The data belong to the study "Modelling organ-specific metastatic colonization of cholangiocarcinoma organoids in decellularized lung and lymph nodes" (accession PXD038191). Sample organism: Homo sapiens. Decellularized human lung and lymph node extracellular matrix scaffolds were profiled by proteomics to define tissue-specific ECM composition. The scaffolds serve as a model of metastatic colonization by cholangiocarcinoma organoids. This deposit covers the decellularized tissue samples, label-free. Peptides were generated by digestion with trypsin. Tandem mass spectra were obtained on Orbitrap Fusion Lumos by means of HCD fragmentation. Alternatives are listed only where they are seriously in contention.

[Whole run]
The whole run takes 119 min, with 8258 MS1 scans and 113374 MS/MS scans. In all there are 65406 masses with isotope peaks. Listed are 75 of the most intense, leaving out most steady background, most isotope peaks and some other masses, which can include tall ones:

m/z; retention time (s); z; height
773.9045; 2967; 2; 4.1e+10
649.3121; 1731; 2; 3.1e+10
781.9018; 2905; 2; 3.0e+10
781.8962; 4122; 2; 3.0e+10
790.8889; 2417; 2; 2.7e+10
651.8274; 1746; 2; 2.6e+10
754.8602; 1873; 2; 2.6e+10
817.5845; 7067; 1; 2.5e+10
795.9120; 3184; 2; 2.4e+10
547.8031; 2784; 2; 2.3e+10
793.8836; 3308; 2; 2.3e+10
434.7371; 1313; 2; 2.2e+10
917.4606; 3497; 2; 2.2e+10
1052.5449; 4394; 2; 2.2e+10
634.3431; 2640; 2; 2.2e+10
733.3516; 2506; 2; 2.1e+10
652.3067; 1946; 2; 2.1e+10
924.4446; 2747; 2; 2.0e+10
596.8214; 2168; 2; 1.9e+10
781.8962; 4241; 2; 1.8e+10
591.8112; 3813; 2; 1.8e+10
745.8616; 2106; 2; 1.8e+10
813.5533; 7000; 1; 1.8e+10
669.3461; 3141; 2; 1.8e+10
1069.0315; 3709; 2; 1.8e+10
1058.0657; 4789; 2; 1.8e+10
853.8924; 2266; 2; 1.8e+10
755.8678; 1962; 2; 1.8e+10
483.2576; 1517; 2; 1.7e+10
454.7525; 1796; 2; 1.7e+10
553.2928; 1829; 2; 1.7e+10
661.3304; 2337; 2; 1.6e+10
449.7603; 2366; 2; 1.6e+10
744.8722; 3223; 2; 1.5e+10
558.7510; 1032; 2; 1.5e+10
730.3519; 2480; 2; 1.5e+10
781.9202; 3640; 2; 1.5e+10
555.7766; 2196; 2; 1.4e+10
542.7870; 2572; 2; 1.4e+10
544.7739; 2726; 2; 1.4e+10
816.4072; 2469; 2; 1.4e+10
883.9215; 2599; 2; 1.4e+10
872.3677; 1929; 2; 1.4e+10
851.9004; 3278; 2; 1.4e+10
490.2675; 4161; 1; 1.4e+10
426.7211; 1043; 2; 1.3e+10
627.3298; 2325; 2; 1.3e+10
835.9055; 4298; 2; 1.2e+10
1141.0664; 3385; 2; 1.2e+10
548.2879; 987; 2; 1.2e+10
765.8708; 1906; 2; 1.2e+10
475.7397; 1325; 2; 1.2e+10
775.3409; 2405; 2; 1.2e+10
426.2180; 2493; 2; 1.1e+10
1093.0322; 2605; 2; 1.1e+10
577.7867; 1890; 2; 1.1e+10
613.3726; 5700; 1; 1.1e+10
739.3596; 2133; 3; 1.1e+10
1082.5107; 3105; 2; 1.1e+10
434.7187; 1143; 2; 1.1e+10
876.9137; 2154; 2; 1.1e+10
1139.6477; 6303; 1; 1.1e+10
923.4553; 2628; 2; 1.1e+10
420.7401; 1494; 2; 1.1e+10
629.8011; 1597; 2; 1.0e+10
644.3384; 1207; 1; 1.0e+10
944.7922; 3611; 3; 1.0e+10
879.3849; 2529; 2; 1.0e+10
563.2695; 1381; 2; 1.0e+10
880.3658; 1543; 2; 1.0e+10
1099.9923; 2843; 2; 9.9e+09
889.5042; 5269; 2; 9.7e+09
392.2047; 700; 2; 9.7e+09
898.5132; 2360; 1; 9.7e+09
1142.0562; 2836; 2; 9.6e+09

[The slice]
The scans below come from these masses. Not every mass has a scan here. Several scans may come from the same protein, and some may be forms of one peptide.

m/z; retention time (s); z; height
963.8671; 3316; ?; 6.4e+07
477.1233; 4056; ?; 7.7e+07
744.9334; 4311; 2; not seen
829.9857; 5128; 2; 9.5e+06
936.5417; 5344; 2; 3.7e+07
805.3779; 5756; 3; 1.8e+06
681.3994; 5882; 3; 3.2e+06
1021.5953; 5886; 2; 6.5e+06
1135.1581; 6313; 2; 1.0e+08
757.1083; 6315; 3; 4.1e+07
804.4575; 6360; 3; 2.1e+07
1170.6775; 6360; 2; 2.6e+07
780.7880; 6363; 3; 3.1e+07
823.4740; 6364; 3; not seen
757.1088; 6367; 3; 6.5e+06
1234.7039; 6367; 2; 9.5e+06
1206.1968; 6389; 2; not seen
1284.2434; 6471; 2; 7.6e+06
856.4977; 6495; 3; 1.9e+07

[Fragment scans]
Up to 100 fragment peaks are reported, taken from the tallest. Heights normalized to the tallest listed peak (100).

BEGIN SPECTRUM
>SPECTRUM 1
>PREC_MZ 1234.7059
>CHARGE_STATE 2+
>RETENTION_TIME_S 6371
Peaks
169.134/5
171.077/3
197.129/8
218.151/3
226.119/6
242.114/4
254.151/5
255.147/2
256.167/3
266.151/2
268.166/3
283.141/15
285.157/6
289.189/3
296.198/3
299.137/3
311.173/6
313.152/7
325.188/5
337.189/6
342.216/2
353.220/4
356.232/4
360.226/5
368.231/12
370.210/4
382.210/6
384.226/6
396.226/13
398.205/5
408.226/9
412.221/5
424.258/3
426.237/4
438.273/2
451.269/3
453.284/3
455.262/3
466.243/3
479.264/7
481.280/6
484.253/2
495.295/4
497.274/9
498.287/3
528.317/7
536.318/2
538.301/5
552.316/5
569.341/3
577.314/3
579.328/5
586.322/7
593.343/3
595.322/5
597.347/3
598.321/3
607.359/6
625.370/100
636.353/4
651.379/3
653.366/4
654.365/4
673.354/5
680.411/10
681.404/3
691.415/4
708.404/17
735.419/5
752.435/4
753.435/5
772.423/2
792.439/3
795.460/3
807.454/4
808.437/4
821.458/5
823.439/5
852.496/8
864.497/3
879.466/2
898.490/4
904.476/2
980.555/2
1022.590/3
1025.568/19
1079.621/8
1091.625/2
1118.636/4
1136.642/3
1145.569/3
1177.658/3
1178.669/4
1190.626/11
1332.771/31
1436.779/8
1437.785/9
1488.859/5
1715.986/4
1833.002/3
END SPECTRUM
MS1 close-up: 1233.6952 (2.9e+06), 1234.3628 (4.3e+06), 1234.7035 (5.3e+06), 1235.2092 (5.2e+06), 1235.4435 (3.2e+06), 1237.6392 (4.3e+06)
Fragment matches: 218.15 [y2]; 254.15 [int GVP]; 266.15 [int PPA]; 268.17 [int GIP]; 285.16 [int GLGG]; 289.19 [y3]; 311.17 [int GVPG]; 325.19 [int GGIP]; 337.19 [int PPAA]; 342.22 [y4-H2O]; 353.22 [int VPGV]; 360.23 [y4]; 370.21 [b5]; 382.21 [int PAAAA]; 408.23 [int PPAAA]; 466.24 [b7-H2O]; 479.26 [int PPAAAA]; 481.28 [int PGVGGL]; 484.25 [b7]; 528.32 [y6]; 579.33 [b8-H2O]; 625.37 [y7]; 636.35 [b9-H2O]; 654.37 [b9]; 735.42 [b10-H2O]; 753.44 [b10]; 792.44 [b11-H2O]; 852.50 [y10]; 980.56 [b13]; 1022.59 [y12]; 1079.62 [y13]; 1118.64 [b15-H2O]; 1136.64 [b15]; 1332.77 [y16]; 1488.86 [y18]; 1715.99 [y21]
Top candidate: GAAGLGGLGVGGLGVPGVGGLGGIPPAAAAK
Confidence in the match: confident, 99%
Alternative assignments: none in contention

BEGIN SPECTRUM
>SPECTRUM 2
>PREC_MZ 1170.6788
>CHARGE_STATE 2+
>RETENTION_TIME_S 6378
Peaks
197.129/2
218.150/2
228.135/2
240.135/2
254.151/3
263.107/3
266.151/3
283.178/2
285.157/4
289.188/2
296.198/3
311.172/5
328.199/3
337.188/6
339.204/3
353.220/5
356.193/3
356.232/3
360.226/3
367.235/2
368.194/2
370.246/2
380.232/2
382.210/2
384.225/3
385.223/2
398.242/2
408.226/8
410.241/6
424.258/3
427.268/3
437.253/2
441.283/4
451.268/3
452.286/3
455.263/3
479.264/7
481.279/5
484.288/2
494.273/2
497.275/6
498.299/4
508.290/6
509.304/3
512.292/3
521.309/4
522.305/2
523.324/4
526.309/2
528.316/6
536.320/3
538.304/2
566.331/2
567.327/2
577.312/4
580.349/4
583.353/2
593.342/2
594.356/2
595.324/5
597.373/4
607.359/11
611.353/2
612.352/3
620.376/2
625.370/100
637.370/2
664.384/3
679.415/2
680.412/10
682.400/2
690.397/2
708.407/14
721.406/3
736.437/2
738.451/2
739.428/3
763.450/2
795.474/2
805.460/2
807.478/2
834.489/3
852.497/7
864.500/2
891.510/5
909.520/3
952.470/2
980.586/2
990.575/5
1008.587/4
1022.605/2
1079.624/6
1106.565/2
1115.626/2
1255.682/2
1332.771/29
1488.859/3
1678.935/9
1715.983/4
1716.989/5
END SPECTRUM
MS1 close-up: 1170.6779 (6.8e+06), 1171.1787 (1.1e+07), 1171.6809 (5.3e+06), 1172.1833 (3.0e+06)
Relative to scan 1, this peptide measures about 128.05 Da lighter. Shared peaks include scan 1's y2, y3, y4, y6, y12, y13 and y16. Moved by the same mass: that scan's b7 to 356.19 (b5 here), b10 to 625.37 (b8 here), b13 to 852.50 (b11 here), b15 to 1008.59 (b13 here).
Fragment matches: 197.13 [int VP]; 218.15 [y2]; 228.14 [int GLG]; 240.14 [int PAA]; 254.15 [int GVP]; 266.15 [int PPA]; 285.16 [int GLGG]; 289.19 [y3]; 311.17 [int GVPG]; 328.20 [a5]; 337.19 [int PPAA]; 353.22 [int VPGV]; 356.19 [b5]; 360.23 [y4]; 367.24 [int LGVP]; 368.19 [int PGVGG]; 382.21 [int PAAAA]; 408.23 [int PPAAA]; 451.27 [b6-H2O]; 479.26 [int PPAAAA]; 481.28 [int PGVGGL]; 508.29 [b7-H2O]; 528.32 [y6]; 597.37 [a8]; 607.36 [b8-H2O]; 625.37 [b8]; 664.38 [b9-H2O]; 721.41 [b10-H2O]; 738.45 [y8]; 795.47 [y9]; 834.49 [b11-H2O]; 852.50 [b11]; 891.51 [b12-H2O]; 909.52 [b12]; 980.59 [a13]; 990.58 [b13-H2O]; 1008.59 [b13]; 1022.61 [y12]; 1079.62 [y13]; 1332.77 [y16]; 1488.86 [b19]; 1715.98 [b22]; 1716.99 [b22 M+1]
Top candidate: AGLGGLGVGGLGVPGVGGLGGIPPAAAAK
Confidence in the match: confident, 99%
Alternative assignments: none in contention

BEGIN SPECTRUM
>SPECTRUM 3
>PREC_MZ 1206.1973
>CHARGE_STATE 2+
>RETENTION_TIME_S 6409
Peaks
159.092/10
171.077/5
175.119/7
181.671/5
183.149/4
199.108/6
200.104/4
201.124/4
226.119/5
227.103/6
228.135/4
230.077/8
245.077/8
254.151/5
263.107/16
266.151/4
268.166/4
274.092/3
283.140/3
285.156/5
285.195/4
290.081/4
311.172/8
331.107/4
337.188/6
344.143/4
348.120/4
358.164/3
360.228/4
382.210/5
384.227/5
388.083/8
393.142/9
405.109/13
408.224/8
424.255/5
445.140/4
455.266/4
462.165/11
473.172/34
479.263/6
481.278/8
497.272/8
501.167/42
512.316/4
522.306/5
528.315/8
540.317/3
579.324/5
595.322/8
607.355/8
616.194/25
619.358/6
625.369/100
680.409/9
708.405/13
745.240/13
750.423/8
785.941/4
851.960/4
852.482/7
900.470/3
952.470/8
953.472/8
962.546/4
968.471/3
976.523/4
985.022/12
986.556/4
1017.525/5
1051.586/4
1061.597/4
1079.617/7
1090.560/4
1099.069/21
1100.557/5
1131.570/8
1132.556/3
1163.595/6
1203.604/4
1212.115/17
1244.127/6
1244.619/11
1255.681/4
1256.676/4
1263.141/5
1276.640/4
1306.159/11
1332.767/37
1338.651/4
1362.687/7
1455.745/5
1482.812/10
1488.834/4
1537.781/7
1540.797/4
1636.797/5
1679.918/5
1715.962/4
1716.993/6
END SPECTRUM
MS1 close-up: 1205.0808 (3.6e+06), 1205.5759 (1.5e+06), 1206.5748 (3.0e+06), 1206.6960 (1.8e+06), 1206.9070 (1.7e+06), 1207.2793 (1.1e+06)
Against scan 1, this peptide measures about 57.02 Da lighter. The peaks in common include scan 1's y4, y6, y7, y10, y18 and y21. Moved by the same mass: scan 1's b15 to 1079.62 (b14 here).
Fragment matches: 200.10 [b3]; 201.12 [y2-NH3]; 228.14 [int GLG]; 254.15 [int GVP]; 266.15 [int PPA]; 268.17 [int GIP]; 285.16 [int GLGG]; 311.17 [int GVPG]; 337.19 [int PPAA]; 360.23 [y4]; 382.21 [int PAAAA]; 408.22 [int PPAAA]; 479.26 [int PPAAAA]; 481.28 [int PGVGGL]; 522.31 [b7-H2O]; 528.32 [y6]; 540.32 [b7]; 579.32 [b8-H2O]; 625.37 [y7]; 852.48 [y10]; 962.55 [b13-H2O]; 1061.60 [b14-H2O]; 1079.62 [b14]; 1332.77 [b17]; 1488.83 [y18]; 1715.96 [y21]
Top candidate: AAGLGGLGVGGLGVPGVGGLGGIPPAAAAK
Confidence in the match: fairly confident, 90%
Alternative assignments: none in contention

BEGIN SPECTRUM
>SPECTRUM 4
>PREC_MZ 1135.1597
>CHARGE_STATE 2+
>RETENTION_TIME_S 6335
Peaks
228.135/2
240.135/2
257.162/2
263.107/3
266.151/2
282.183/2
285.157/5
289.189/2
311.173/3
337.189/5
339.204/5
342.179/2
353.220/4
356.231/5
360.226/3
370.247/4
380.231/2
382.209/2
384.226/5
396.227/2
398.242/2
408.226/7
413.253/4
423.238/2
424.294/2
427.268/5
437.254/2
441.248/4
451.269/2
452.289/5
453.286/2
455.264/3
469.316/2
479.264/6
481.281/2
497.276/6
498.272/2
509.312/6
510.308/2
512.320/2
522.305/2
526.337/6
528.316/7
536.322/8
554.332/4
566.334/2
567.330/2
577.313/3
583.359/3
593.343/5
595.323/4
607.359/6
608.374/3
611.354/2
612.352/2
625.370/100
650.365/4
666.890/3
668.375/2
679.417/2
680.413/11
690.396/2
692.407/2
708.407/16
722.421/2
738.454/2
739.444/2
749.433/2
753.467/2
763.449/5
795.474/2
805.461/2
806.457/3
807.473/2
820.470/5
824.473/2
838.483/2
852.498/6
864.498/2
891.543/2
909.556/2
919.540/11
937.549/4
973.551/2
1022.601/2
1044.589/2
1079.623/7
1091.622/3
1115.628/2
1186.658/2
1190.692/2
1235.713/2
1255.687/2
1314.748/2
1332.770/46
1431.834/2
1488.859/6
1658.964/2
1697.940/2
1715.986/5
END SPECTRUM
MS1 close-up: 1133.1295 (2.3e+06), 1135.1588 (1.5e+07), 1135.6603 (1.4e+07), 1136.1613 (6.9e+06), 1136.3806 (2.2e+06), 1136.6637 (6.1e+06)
Against scan 2, this peptide measures about 71.04 Da lighter. The peaks in common include scan 2's y3, y4, y6, y8, y9, y12, y13 and y16. Shifted by that mass: scan 2's b5 to 285.16 (b4 here), b8 to 554.33 (b7 here), b12 to 838.48 (b11 here), b13 to 937.55 (b12 here).
Fragment matches: 228.14 [b3]; 240.14 [int PAA]; 257.16 [a4]; 266.15 [int PPA]; 285.16 [b4]; 289.19 [y3]; 311.17 [int GVPG]; 337.19 [int PPAA]; 353.22 [int VPGV]; 360.23 [y4]; 370.25 [a5]; 380.23 [b5-H2O]; 382.21 [int PAAAA]; 398.24 [b5]; 408.23 [int PPAAA]; 427.27 [a6]; 437.25 [b6-H2O]; 455.26 [b6]; 479.26 [int PPAAAA]; 481.28 [int PGVGGL]; 526.34 [a7]; 528.32 [y6]; 536.32 [b7-H2O]; 554.33 [b7]; 583.36 [a8]; 593.34 [b8-H2O]; 611.35 [b8]; 625.37 [y7]; 650.37 [b9-H2O]; 666.89 [y16(2+)]; 668.38 [b9]; 738.45 [y8]; 763.45 [b10-H2O]; 795.47 [y9]; 820.47 [b11-H2O]; 838.48 [b11]; 852.50 [y10]; 909.56 [a12]; 919.54 [b12-H2O]; 937.55 [b12]; 1022.60 [y12]; 1079.62 [y13]; 1091.62 [b14]; 1190.69 [b15]; 1235.71 [y15]; 1332.77 [y16]; 1431.83 [y17]; 1488.86 [y18]; 1658.96 [y20]; 1715.99 [y21]
Top candidate: GLGGLGVGGLGVPGVGGLGGIPPAAAAK
Confidence in the match: confident, 99%
Alternative assignments: none in contention

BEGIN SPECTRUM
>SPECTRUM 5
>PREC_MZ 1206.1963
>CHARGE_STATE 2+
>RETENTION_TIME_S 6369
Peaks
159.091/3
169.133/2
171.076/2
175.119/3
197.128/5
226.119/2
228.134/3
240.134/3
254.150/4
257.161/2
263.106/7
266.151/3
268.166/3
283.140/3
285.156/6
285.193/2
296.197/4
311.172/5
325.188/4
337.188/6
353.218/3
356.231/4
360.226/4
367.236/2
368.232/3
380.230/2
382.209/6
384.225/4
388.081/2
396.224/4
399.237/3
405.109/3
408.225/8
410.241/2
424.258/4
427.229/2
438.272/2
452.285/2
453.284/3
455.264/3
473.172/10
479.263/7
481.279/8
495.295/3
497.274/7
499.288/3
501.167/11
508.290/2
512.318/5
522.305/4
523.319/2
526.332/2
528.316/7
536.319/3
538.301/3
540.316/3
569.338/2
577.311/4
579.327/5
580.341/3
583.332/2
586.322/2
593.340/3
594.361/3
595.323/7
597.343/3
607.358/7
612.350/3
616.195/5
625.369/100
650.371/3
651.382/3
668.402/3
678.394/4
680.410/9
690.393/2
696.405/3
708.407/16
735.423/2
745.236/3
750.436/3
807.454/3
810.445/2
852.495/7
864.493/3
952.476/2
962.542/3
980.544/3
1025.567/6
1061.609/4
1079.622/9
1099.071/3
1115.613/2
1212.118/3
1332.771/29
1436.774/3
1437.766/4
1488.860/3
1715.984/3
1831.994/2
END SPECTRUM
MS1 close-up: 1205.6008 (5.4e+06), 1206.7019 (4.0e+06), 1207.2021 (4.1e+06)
Same precursor as scan 3. Shared peaks include that scan's b14, b17, y4, y6, y7, y10, y18 and y21.
Fragment matches: 228.13 [int GLG]; 240.13 [int PAA]; 254.15 [int GVP]; 266.15 [int PPA]; 268.17 [int GIP]; 285.16 [int GLGG]; 311.17 [int GVPG]; 325.19 [int GGIP]; 337.19 [int PPAA]; 353.22 [int VPGV]; 360.23 [y4]; 367.24 [int LGVP]; 382.21 [int PAAAA]; 399.24 [a6]; 408.23 [int PPAAA]; 427.23 [b6]; 479.26 [int PPAAAA]; 481.28 [int PGVGGL]; 512.32 [a7]; 522.31 [b7-H2O]; 528.32 [y6]; 540.32 [b7]; 569.34 [a8]; 579.33 [b8-H2O]; 597.34 [b8]; 625.37 [y7]; 678.39 [b9-H2O]; 696.41 [b9]; 735.42 [b10-H2O]; 810.45 [b11]; 852.50 [y10]; 962.54 [b13-H2O]; 980.54 [b13]; 1061.61 [b14-H2O]; 1079.62 [b14]; 1332.77 [b17]; 1488.86 [y18]; 1715.98 [y21]
Top candidate: AAGLGGLGVGGLGVPGVGGLGGIPPAAAAK
Confidence in the match: fairly confident, 90%
Alternative assignments: none in contention

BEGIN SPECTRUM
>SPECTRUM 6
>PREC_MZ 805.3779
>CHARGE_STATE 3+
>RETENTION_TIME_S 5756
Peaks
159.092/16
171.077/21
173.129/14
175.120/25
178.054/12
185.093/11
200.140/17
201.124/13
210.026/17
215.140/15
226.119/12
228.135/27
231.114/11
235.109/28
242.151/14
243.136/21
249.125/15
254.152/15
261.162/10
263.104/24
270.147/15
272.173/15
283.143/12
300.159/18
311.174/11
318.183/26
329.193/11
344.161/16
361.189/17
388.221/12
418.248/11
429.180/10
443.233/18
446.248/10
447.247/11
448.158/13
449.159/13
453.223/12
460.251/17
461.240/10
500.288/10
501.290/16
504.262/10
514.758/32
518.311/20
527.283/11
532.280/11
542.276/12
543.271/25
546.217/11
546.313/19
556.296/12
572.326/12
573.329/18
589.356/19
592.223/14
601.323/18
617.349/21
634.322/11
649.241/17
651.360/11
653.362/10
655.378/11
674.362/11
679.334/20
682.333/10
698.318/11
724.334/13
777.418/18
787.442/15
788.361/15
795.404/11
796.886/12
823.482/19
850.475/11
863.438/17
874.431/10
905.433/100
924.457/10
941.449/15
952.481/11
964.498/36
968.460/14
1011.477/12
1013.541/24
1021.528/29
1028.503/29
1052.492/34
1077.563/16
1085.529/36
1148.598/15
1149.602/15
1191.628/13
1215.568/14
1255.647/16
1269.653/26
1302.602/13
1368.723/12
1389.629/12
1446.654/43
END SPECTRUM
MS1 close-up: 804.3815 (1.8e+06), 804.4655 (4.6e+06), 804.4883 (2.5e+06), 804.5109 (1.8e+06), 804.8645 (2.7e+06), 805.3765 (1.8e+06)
Fragment matches: 175.12 [y1]; 235.11 [a2]; 263.10 [b2]; 453.22 [y7(2+)]; 542.28 [y4]; 679.33 [y5]; 905.43 [y7]; 1052.49 [y8]; 1215.57 [y9]; 1302.60 [y10]; 1389.63 [y11]; 1446.65 [y12]
Top candidate: FN(deam)TTYINIGSSYFPEHGYFR
Confidence in the match: fairly confident, 90%
Alternative assignments: none in contention

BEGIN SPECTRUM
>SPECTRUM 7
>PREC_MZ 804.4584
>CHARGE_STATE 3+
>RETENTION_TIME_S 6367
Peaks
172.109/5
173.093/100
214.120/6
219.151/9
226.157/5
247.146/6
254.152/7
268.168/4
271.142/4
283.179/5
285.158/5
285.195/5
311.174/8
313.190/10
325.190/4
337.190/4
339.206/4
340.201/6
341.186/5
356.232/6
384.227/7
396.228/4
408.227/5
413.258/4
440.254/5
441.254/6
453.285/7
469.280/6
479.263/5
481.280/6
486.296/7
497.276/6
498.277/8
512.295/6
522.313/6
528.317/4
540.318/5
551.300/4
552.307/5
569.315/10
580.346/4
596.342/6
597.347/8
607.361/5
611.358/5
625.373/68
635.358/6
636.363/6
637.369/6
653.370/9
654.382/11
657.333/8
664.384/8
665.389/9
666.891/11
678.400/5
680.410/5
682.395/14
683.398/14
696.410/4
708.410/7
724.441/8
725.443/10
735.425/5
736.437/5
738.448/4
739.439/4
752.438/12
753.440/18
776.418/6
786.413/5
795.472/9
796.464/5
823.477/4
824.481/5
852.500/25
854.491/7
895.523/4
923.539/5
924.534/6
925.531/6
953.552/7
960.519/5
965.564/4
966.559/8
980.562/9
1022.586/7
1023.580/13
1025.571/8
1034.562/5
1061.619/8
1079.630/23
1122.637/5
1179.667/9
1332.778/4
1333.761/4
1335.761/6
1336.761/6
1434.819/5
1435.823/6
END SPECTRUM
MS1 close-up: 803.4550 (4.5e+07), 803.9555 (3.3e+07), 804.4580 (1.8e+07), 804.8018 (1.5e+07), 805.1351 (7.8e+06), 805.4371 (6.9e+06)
The same neutral mass as scan 5, in a different charge state and at about the same time. Recurring here: scan 5's b8, b9, b13, b14, b17, y6, y7 and y10.
Fragment matches: 172.11 [a3]; 214.12 [int GVG]; 254.15 [int GVP]; 268.17 [int GIP]; 271.14 [int GVGG]; 285.16 [int GLGG]; 285.20 [a4]; 311.17 [int GVPG]; 313.19 [b4]; 325.19 [int GGIP]; 337.19 [int PPAA]; 408.23 [int PPAAA]; 479.26 [int PPAAAA]; 481.28 [int PGVGGL]; 522.31 [b7-H2O]; 528.32 [y6]; 540.32 [b7]; 597.35 [b8]; 625.37 [y7]; 666.89 [y16(2+)]; 678.40 [b9-H2O]; 696.41 [b9]; 735.43 [b10-H2O]; 738.45 [y8]; 753.44 [b10]; 795.47 [y9]; 852.50 [y10]; 923.54 [b12]; 980.56 [b13]; 1061.62 [b14-H2O]; 1079.63 [b14]; 1332.78 [b17]
Top candidate: AAGLGGLGVGGLGVPGVGGLGGIPPAAAAK
Confidence in the match: fairly confident, 90%
Alternative assignments: none in contention

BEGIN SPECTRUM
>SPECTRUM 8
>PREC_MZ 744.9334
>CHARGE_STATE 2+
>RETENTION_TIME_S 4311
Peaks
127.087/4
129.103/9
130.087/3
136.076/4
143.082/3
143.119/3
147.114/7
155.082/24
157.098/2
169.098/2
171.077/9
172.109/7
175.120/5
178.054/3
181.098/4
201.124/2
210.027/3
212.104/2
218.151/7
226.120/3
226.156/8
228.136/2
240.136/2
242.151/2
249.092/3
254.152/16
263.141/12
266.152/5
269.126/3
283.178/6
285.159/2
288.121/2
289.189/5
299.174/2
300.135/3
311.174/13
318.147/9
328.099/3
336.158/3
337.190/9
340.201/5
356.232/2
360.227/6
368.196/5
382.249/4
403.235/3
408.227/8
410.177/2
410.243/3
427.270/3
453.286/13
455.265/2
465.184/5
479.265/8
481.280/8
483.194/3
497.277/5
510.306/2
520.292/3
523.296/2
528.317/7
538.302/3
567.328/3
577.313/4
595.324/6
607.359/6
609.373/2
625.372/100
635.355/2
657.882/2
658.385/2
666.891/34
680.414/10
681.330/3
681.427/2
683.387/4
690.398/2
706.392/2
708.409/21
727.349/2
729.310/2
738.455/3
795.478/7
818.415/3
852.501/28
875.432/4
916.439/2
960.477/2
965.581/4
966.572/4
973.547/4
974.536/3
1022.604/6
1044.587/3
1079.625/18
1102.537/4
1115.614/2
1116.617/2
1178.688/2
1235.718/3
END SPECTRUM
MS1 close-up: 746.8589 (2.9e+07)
Compared with scan 4, the neutral mass is about 780.45 Da lighter. Shared peaks include scan 4's y7, y8, y9, y10, y12, y13, y15 and y16(2+). Moved by the same mass: that scan's b12 to 157.10 (b2 here), b14 to 311.17 (b4 here), b15 to 410.24 (b5 here).
Fragment matches: 127.09 [int PG-CO]; 129.10 [a2]; 130.09 [y1-NH3]; 143.08 [int AA]; 147.11 [y1]; 155.08 [int PG]; 157.10 [b2]; 169.10 [int PA]; 201.12 [y2-NH3]; 218.15 [y2]; 226.16 [a3]; 228.14 [int GGL]; 240.14 [int PAA]; 254.15 [b3]; 266.15 [int PPA]; 283.18 [a4]; 285.16 [int GGLG]; 289.19 [y3]; 311.17 [b4]; 337.19 [int PPAA]; 360.23 [y4]; 368.20 [int PGVGG]; 382.25 [a5]; 408.23 [int PPAAA]; 410.24 [b5]; 479.27 [int PPAAAA]; 481.28 [int PGVGGL]; 528.32 [y6]; 625.37 [y7]; 666.89 [y16(2+)]; 738.46 [y8]; 795.48 [y9]; 852.50 [y10]; 965.58 [y11]; 1022.60 [y12]; 1079.63 [y13]; 1178.69 [y14]; 1235.72 [y15]
Top candidate: GVPGVGGLGGIPPAAAAK
Confidence in the match: confident, 99%
Alternative assignments: none in contention

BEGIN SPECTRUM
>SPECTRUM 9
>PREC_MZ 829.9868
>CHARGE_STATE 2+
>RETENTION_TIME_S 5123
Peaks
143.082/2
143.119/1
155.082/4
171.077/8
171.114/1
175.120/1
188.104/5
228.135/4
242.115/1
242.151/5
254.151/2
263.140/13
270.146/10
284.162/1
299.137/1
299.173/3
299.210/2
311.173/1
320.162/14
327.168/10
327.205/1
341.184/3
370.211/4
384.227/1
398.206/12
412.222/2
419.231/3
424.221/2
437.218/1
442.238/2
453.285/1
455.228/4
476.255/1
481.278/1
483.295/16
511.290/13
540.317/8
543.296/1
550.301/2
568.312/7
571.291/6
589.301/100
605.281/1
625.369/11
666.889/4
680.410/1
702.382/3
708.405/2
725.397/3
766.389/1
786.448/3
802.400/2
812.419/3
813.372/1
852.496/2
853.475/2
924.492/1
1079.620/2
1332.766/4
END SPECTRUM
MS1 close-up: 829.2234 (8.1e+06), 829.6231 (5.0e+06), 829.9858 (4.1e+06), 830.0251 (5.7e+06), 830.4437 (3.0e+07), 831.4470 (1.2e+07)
Relative to scan 8, this peptide measures about 170.11 Da heavier. The peaks in common include that scan's y7, y10, y13 and y16(2+). Moved by the same mass: that scan's b2 to 327.21 (b4 here), b4 to 481.28 (b6 here).
Fragment matches: 143.12 [a2]; 171.11 [b2]; 228.14 [b3]; 254.15 [int GVP]; 299.21 [a4]; 311.17 [int GVPG]; 327.21 [b4]; 453.29 [a6]; 481.28 [b6]; 483.30 [y11(2+)]; 511.29 [y6-NH3]; 540.32 [y13(2+)]; 625.37 [y7]; 666.89 [y16(2+)]; 852.50 [y10]; 1079.62 [y13]; 1332.77 [y16]
Top candidate: GLGVPGVGGLGGIPPAAAAK
Confidence in the match: leaning, 70%
Alternative assignments: none in contention

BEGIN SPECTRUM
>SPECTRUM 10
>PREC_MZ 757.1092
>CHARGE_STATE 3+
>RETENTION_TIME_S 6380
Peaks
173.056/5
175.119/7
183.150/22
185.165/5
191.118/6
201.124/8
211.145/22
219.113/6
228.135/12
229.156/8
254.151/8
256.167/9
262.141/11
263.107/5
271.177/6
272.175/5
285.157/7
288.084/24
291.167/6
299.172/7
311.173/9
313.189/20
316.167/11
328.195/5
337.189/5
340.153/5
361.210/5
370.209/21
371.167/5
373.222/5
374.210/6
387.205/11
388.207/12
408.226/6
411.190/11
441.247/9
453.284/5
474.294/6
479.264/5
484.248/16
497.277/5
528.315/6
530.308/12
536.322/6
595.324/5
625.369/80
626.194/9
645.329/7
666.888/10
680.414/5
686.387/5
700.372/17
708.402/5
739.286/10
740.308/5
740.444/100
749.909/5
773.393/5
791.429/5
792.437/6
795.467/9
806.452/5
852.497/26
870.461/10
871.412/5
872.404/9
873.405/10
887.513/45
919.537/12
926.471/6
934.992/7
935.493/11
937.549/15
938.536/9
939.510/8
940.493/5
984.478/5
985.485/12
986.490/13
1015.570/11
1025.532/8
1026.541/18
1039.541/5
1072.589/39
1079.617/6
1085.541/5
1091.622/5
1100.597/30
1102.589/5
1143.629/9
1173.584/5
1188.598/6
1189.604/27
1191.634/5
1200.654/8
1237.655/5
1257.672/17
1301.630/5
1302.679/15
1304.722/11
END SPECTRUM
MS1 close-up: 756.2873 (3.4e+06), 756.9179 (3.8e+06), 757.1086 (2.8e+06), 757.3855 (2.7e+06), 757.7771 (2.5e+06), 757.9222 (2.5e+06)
The same neutral mass as scan 4, in a different charge state. Shared peaks include that scan's b4, b12, b14, y6, y7, y10, y13 and y16(2+).
Fragment matches: 201.12 [y2-NH3]; 228.14 [b3]; 254.15 [int GVP]; 271.18 [y3-H2O]; 285.16 [b4]; 311.17 [int GVPG]; 313.19 [y7(2+)]; 337.19 [int PPAA]; 408.23 [int PPAAA]; 479.26 [int PPAAAA]; 528.32 [y6]; 536.32 [b7-H2O]; 625.37 [y7]; 666.89 [y16(2+)]; 852.50 [y10]; 919.54 [b12-H2O]; 937.55 [b12]; 1079.62 [y13]; 1091.62 [b14]
Top candidate: GLGGLGVGGLGVPGVGGLGGIPPAAAAK
Confidence in the match: fairly confident, 90%
Alternative assignments: none in contention

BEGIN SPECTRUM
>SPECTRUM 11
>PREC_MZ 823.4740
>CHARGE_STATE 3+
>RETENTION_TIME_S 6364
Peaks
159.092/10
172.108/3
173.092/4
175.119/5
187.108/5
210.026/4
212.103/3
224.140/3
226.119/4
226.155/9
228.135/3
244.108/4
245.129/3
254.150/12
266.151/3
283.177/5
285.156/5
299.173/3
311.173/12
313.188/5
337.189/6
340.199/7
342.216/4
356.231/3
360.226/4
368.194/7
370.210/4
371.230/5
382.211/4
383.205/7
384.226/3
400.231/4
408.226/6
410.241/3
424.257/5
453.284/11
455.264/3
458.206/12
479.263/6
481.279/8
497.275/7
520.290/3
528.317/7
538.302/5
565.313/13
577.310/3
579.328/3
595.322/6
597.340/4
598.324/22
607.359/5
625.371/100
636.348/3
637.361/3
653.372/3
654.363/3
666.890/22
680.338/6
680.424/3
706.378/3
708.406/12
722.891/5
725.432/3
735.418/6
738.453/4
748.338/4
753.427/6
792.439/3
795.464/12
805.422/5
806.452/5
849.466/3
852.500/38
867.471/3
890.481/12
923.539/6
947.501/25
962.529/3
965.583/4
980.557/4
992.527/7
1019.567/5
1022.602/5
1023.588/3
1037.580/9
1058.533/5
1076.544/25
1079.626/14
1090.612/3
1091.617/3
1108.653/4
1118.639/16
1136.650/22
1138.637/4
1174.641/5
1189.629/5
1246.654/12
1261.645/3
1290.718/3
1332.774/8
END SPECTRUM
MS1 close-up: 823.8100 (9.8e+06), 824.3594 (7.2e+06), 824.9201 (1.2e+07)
Same neutral mass as scan 1, in a different charge state and at about the same time. Recurring here: that scan's b15, y4, y6, y7, y10, y12, y13 and y16.
Fragment matches: 172.11 [a3]; 228.14 [int GLG]; 254.15 [int GVP]; 266.15 [int PPA]; 285.16 [int GLGG]; 299.17 [int AGLG]; 311.17 [int GVPG]; 313.19 [y7(2+)]; 337.19 [int PPAA]; 342.22 [y4-H2O]; 360.23 [y4]; 368.19 [int PGVGG]; 370.21 [b5]; 382.21 [int PAAAA]; 408.23 [int PPAAA]; 479.26 [int PPAAAA]; 481.28 [int PGVGGL]; 528.32 [y6]; 579.33 [b8-H2O]; 597.34 [b8]; 625.37 [y7]; 636.35 [b9-H2O]; 654.36 [b9]; 666.89 [y16(2+)]; 725.43 [a10]; 735.42 [b10-H2O]; 738.45 [y8]; 753.43 [b10]; 792.44 [b11-H2O]; 849.47 [b12-H2O]; 852.50 [y10]; 867.47 [b12]; 965.58 [y11]; 980.56 [b13]; 1019.57 [b14-H2O]; 1022.60 [y12]; 1037.58 [b14]; 1079.63 [y13]; 1108.65 [a15]; 1118.64 [b15-H2O]; 1136.65 [b15]; 1290.72 [b17]; 1332.77 [y16]
Top candidate: GAAGLGGLGVGGLGVPGVGGLGGIPPAAAAK
Confidence in the match: confident, 99%
Alternative assignments: none in contention

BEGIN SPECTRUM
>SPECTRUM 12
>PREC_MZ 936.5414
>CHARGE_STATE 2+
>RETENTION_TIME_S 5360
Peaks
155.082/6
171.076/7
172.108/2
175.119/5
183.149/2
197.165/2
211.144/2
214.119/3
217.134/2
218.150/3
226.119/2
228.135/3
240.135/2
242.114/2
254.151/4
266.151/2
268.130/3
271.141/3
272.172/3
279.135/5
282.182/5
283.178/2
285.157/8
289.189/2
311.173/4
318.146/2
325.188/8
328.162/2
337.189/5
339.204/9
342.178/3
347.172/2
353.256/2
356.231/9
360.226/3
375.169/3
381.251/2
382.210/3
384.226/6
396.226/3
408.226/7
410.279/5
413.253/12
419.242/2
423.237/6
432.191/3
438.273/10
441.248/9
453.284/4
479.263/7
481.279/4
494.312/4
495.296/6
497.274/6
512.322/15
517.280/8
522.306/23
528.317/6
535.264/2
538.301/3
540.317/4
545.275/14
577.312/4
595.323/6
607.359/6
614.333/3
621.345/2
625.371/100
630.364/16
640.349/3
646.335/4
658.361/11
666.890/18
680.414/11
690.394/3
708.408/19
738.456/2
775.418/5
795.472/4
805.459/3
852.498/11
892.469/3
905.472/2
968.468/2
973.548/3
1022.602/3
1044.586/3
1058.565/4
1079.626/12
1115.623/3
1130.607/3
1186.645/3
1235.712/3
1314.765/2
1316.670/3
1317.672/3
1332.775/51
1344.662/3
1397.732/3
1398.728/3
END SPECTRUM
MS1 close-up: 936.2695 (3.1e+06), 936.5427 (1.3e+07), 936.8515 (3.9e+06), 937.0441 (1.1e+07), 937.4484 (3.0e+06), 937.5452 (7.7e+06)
Against scan 8, this peptide measures about 383.22 Da heavier. Recurring here: that scan's y7, y8, y9, y10, y12, y13, y15 and y16(2+). Shifted by that mass: that scan's b2 to 540.32 (b7 here).
Fragment matches: 155.08 [int PG]; 183.15 [int IP-CO]; 211.14 [int IP]; 214.12 [b3]; 218.15 [y2]; 228.14 [int GGL]; 240.14 [int PAA]; 254.15 [int GVP]; 266.15 [int PPA]; 271.14 [b4]; 285.16 [int GGLG]; 289.19 [y3]; 311.17 [int GVPG]; 325.19 [int GGIP]; 337.19 [int PPAA]; 356.23 [a5]; 360.23 [y4]; 382.21 [int PAAAA]; 384.23 [b5]; 408.23 [int PPAAA]; 413.25 [a6]; 423.24 [b6-H2O]; 441.25 [b6]; 479.26 [int PPAAAA]; 481.28 [int PGVGGL]; 512.32 [a7]; 522.31 [b7-H2O]; 528.32 [y6]; 540.32 [b7]; 625.37 [y7]; 666.89 [y16(2+)]; 738.46 [y8]; 795.47 [y9]; 852.50 [y10]; 1022.60 [y12]; 1079.63 [y13]; 1235.71 [y15]; 1332.78 [y16]
Top candidate: GVGGLGVPGVGGLGGIPPAAAAK
Confidence in the match: confident, 99%
Alternative assignments: none in contention

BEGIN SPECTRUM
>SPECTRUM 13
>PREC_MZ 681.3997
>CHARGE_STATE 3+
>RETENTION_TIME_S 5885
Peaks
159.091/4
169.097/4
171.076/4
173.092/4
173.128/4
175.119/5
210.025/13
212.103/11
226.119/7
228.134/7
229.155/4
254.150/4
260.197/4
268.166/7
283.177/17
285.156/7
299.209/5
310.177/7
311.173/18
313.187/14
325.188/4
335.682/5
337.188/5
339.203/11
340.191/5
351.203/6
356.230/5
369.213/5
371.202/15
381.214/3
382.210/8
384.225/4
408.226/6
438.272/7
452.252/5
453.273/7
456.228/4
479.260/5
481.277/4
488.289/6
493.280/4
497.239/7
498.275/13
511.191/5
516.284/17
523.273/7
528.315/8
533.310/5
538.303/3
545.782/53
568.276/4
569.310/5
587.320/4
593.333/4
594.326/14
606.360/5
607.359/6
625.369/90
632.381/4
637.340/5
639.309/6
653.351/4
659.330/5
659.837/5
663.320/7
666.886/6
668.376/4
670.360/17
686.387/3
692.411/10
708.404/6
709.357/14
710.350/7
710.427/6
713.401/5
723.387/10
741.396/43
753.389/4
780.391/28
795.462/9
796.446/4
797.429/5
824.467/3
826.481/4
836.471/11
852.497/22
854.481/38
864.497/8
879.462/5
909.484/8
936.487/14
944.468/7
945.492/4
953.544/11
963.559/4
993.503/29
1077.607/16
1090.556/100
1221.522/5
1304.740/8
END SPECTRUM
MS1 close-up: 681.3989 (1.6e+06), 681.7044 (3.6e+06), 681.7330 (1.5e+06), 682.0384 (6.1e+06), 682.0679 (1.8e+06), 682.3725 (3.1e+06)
Compared with scan 12, the neutral mass is about 170.11 Da heavier. Shared peaks include scan 12's y6, y7, y10 and y16(2+). Moved by the same mass: that scan's b3 to 384.23 (b5 here), b7 to 710.43 (b9 here).
Fragment matches: 228.13 [b3]; 254.15 [int GVP]; 268.17 [int GIP]; 285.16 [int GGLG]; 311.17 [int GVPG]; 313.19 [y7(2+)]; 325.19 [int GGIP]; 337.19 [int PPAA]; 356.23 [a5]; 382.21 [int PAAAA]; 384.23 [b5]; 408.23 [int PPAAA]; 479.26 [int PPAAAA]; 481.28 [int PGVGGL]; 528.32 [y6]; 625.37 [y7]; 666.89 [y16(2+)]; 692.41 [b9-H2O]; 710.43 [b9]; 852.50 [y10]; 864.50 [b11]; 963.56 [b12]; 1077.61 [b14]; 1304.74 [b17]
Top candidate: GLGVGGLGVPGVGGLGGIPPAAAAK
Confidence in the match: fairly confident, 90%
Alternative assignments: none in contention

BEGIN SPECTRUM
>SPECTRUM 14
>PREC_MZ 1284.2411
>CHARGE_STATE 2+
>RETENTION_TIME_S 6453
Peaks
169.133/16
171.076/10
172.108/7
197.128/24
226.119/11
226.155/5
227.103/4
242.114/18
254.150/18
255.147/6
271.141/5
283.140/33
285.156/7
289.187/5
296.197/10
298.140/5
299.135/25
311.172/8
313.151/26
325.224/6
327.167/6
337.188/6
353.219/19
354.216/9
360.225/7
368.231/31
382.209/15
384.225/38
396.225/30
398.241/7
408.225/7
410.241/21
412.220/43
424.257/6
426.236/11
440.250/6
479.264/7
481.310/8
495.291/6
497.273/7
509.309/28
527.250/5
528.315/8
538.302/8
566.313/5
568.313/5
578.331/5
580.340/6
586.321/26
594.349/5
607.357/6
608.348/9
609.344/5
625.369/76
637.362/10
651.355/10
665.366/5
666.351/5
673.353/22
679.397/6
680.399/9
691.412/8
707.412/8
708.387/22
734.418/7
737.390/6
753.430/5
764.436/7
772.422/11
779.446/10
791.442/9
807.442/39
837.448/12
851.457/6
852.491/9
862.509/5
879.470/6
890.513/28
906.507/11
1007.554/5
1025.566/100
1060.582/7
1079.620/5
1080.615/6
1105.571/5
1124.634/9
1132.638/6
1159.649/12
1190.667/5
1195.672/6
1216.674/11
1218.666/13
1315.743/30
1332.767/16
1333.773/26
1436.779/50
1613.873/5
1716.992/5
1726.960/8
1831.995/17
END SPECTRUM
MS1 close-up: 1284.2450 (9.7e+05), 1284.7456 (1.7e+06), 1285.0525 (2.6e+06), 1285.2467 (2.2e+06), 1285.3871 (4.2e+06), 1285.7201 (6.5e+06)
Compared with scan 11, the neutral mass is about 99.07 Da heavier. The peaks in common include scan 11's y4, y6 and y7. Shifted by that mass: scan 11's b9 to 753.43 (b10 here), b10 to 852.49 (b11 here), b13 to 1079.62 (b14 here).
Fragment matches: 289.19 [y3]; 360.23 [y4]; 528.32 [y6]; 608.35 [y7-NH3]; 625.37 [y7]; 753.43 [b10]; 852.49 [b11]; 1079.62 [b14]; 1315.74 [y16-NH3]; 1332.77 [b17]; 1333.77 [b17 M+1]
Top candidate: VGAAGLGGLGVGGLGVPGVGGLGGIPPAAAAK
Confidence in the match: fairly confident, 90%
Alternative assignments: none in contention

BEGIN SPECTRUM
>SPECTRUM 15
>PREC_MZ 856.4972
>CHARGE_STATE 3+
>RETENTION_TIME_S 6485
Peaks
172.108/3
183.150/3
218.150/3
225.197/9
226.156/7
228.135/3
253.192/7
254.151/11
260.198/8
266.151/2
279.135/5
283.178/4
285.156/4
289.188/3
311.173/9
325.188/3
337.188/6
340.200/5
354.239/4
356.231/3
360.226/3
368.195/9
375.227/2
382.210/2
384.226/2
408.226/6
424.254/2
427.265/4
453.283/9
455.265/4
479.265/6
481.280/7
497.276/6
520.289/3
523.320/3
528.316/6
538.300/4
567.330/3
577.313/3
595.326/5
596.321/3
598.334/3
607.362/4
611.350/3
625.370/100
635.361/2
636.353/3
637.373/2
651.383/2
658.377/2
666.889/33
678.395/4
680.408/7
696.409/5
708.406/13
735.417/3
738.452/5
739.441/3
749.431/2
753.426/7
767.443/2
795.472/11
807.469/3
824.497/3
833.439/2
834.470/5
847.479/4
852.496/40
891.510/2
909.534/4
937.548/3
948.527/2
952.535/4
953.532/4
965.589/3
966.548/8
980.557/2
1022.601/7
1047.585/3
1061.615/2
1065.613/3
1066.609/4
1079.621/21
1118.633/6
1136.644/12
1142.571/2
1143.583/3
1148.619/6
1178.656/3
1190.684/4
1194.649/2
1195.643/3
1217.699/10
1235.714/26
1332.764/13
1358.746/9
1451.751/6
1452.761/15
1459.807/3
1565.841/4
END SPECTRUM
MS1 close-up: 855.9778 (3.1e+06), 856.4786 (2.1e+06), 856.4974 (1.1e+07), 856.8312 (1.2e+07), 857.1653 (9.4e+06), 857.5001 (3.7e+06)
Same neutral mass as scan 14, in a different charge state. The peaks in common include scan 14's b10, b11, b14, b17, y3, y4, y6 and y7.
Fragment matches: 218.15 [y2]; 228.14 [b3]; 254.15 [int GVP]; 266.15 [int PPA]; 285.16 [int GLGG]; 289.19 [y3]; 311.17 [int GVPG]; 325.19 [int GGIP]; 337.19 [int PPAA]; 360.23 [y4]; 368.20 [int PGVGG]; 382.21 [int PAAAA]; 408.23 [int PPAAA]; 479.27 [int PPAAAA]; 481.28 [int PGVGGL]; 528.32 [y6]; 625.37 [y7]; 658.38 [y16-NH3(2+)]; 666.89 [y16(2+)]; 678.40 [b9-H2O]; 696.41 [b9]; 735.42 [b10-H2O]; 738.45 [y8]; 753.43 [b10]; 795.47 [y9]; 824.50 [a11]; 852.50 [b11]; 891.51 [b12-H2O]; 948.53 [b13-H2O]; 965.59 [y11]; 966.55 [b13]; 1022.60 [y12]; 1061.62 [b14-H2O]; 1079.62 [b14]; 1118.63 [b15-H2O]; 1136.64 [b15]; 1217.70 [b16-H2O]; 1235.71 [b16]; 1332.76 [b17]
Top candidate: VGAAGLGGLGVGGLGVPGVGGLGGIPPAAAAK
Confidence in the match: confident, 99%
Alternative assignments: none in contention

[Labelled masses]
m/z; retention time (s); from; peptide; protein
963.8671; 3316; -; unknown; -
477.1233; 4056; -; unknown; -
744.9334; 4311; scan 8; GVPGVGGLGGIPPAAAAK; ELN
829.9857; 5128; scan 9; GLGVPGVGGLGGIPPAAAAK (uncertain); ELN, if the peptide is right
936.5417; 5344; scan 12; GVGGLGVPGVGGLGGIPPAAAAK; ELN
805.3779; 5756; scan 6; FN(deam)TTYINIGSSYFPEHGYFR; MMRN2
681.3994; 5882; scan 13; GLGVGGLGVPGVGGLGGIPPAAAAK; ELN
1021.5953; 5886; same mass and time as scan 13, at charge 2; GLGVGGLGVPGVGGLGGIPPAAAAK; ELN
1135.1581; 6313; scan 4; GLGGLGVGGLGVPGVGGLGGIPPAAAAK; ELN
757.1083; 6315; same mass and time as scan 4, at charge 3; GLGGLGVGGLGVPGVGGLGGIPPAAAAK; ELN
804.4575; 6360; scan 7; AAGLGGLGVGGLGVPGVGGLGGIPPAAAAK; ELN
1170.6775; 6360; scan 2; AGLGGLGVGGLGVPGVGGLGGIPPAAAAK; ELN
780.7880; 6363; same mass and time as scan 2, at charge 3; AGLGGLGVGGLGVPGVGGLGGIPPAAAAK; ELN
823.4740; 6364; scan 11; GAAGLGGLGVGGLGVPGVGGLGGIPPAAAAK; ELN
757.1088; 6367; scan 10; GLGGLGVGGLGVPGVGGLGGIPPAAAAK; ELN
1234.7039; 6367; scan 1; GAAGLGGLGVGGLGVPGVGGLGGIPPAAAAK; ELN
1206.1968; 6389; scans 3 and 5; AAGLGGLGVGGLGVPGVGGLGGIPPAAAAK; ELN
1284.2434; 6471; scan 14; VGAAGLGGLGVGGLGVPGVGGLGGIPPAAAAK; ELN
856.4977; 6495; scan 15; VGAAGLGGLGVGGLGVPGVGGLGGIPPAAAAK; ELN

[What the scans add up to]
- Scans 1, 2, 3, 4, 5, 7, 8, 10, 11, 12, 13, 14 and 15: 8 peptides of Elastin (ELN, P15502). These scans cover residues 704-735 of its 786 residues. Scan 9 may belong here too.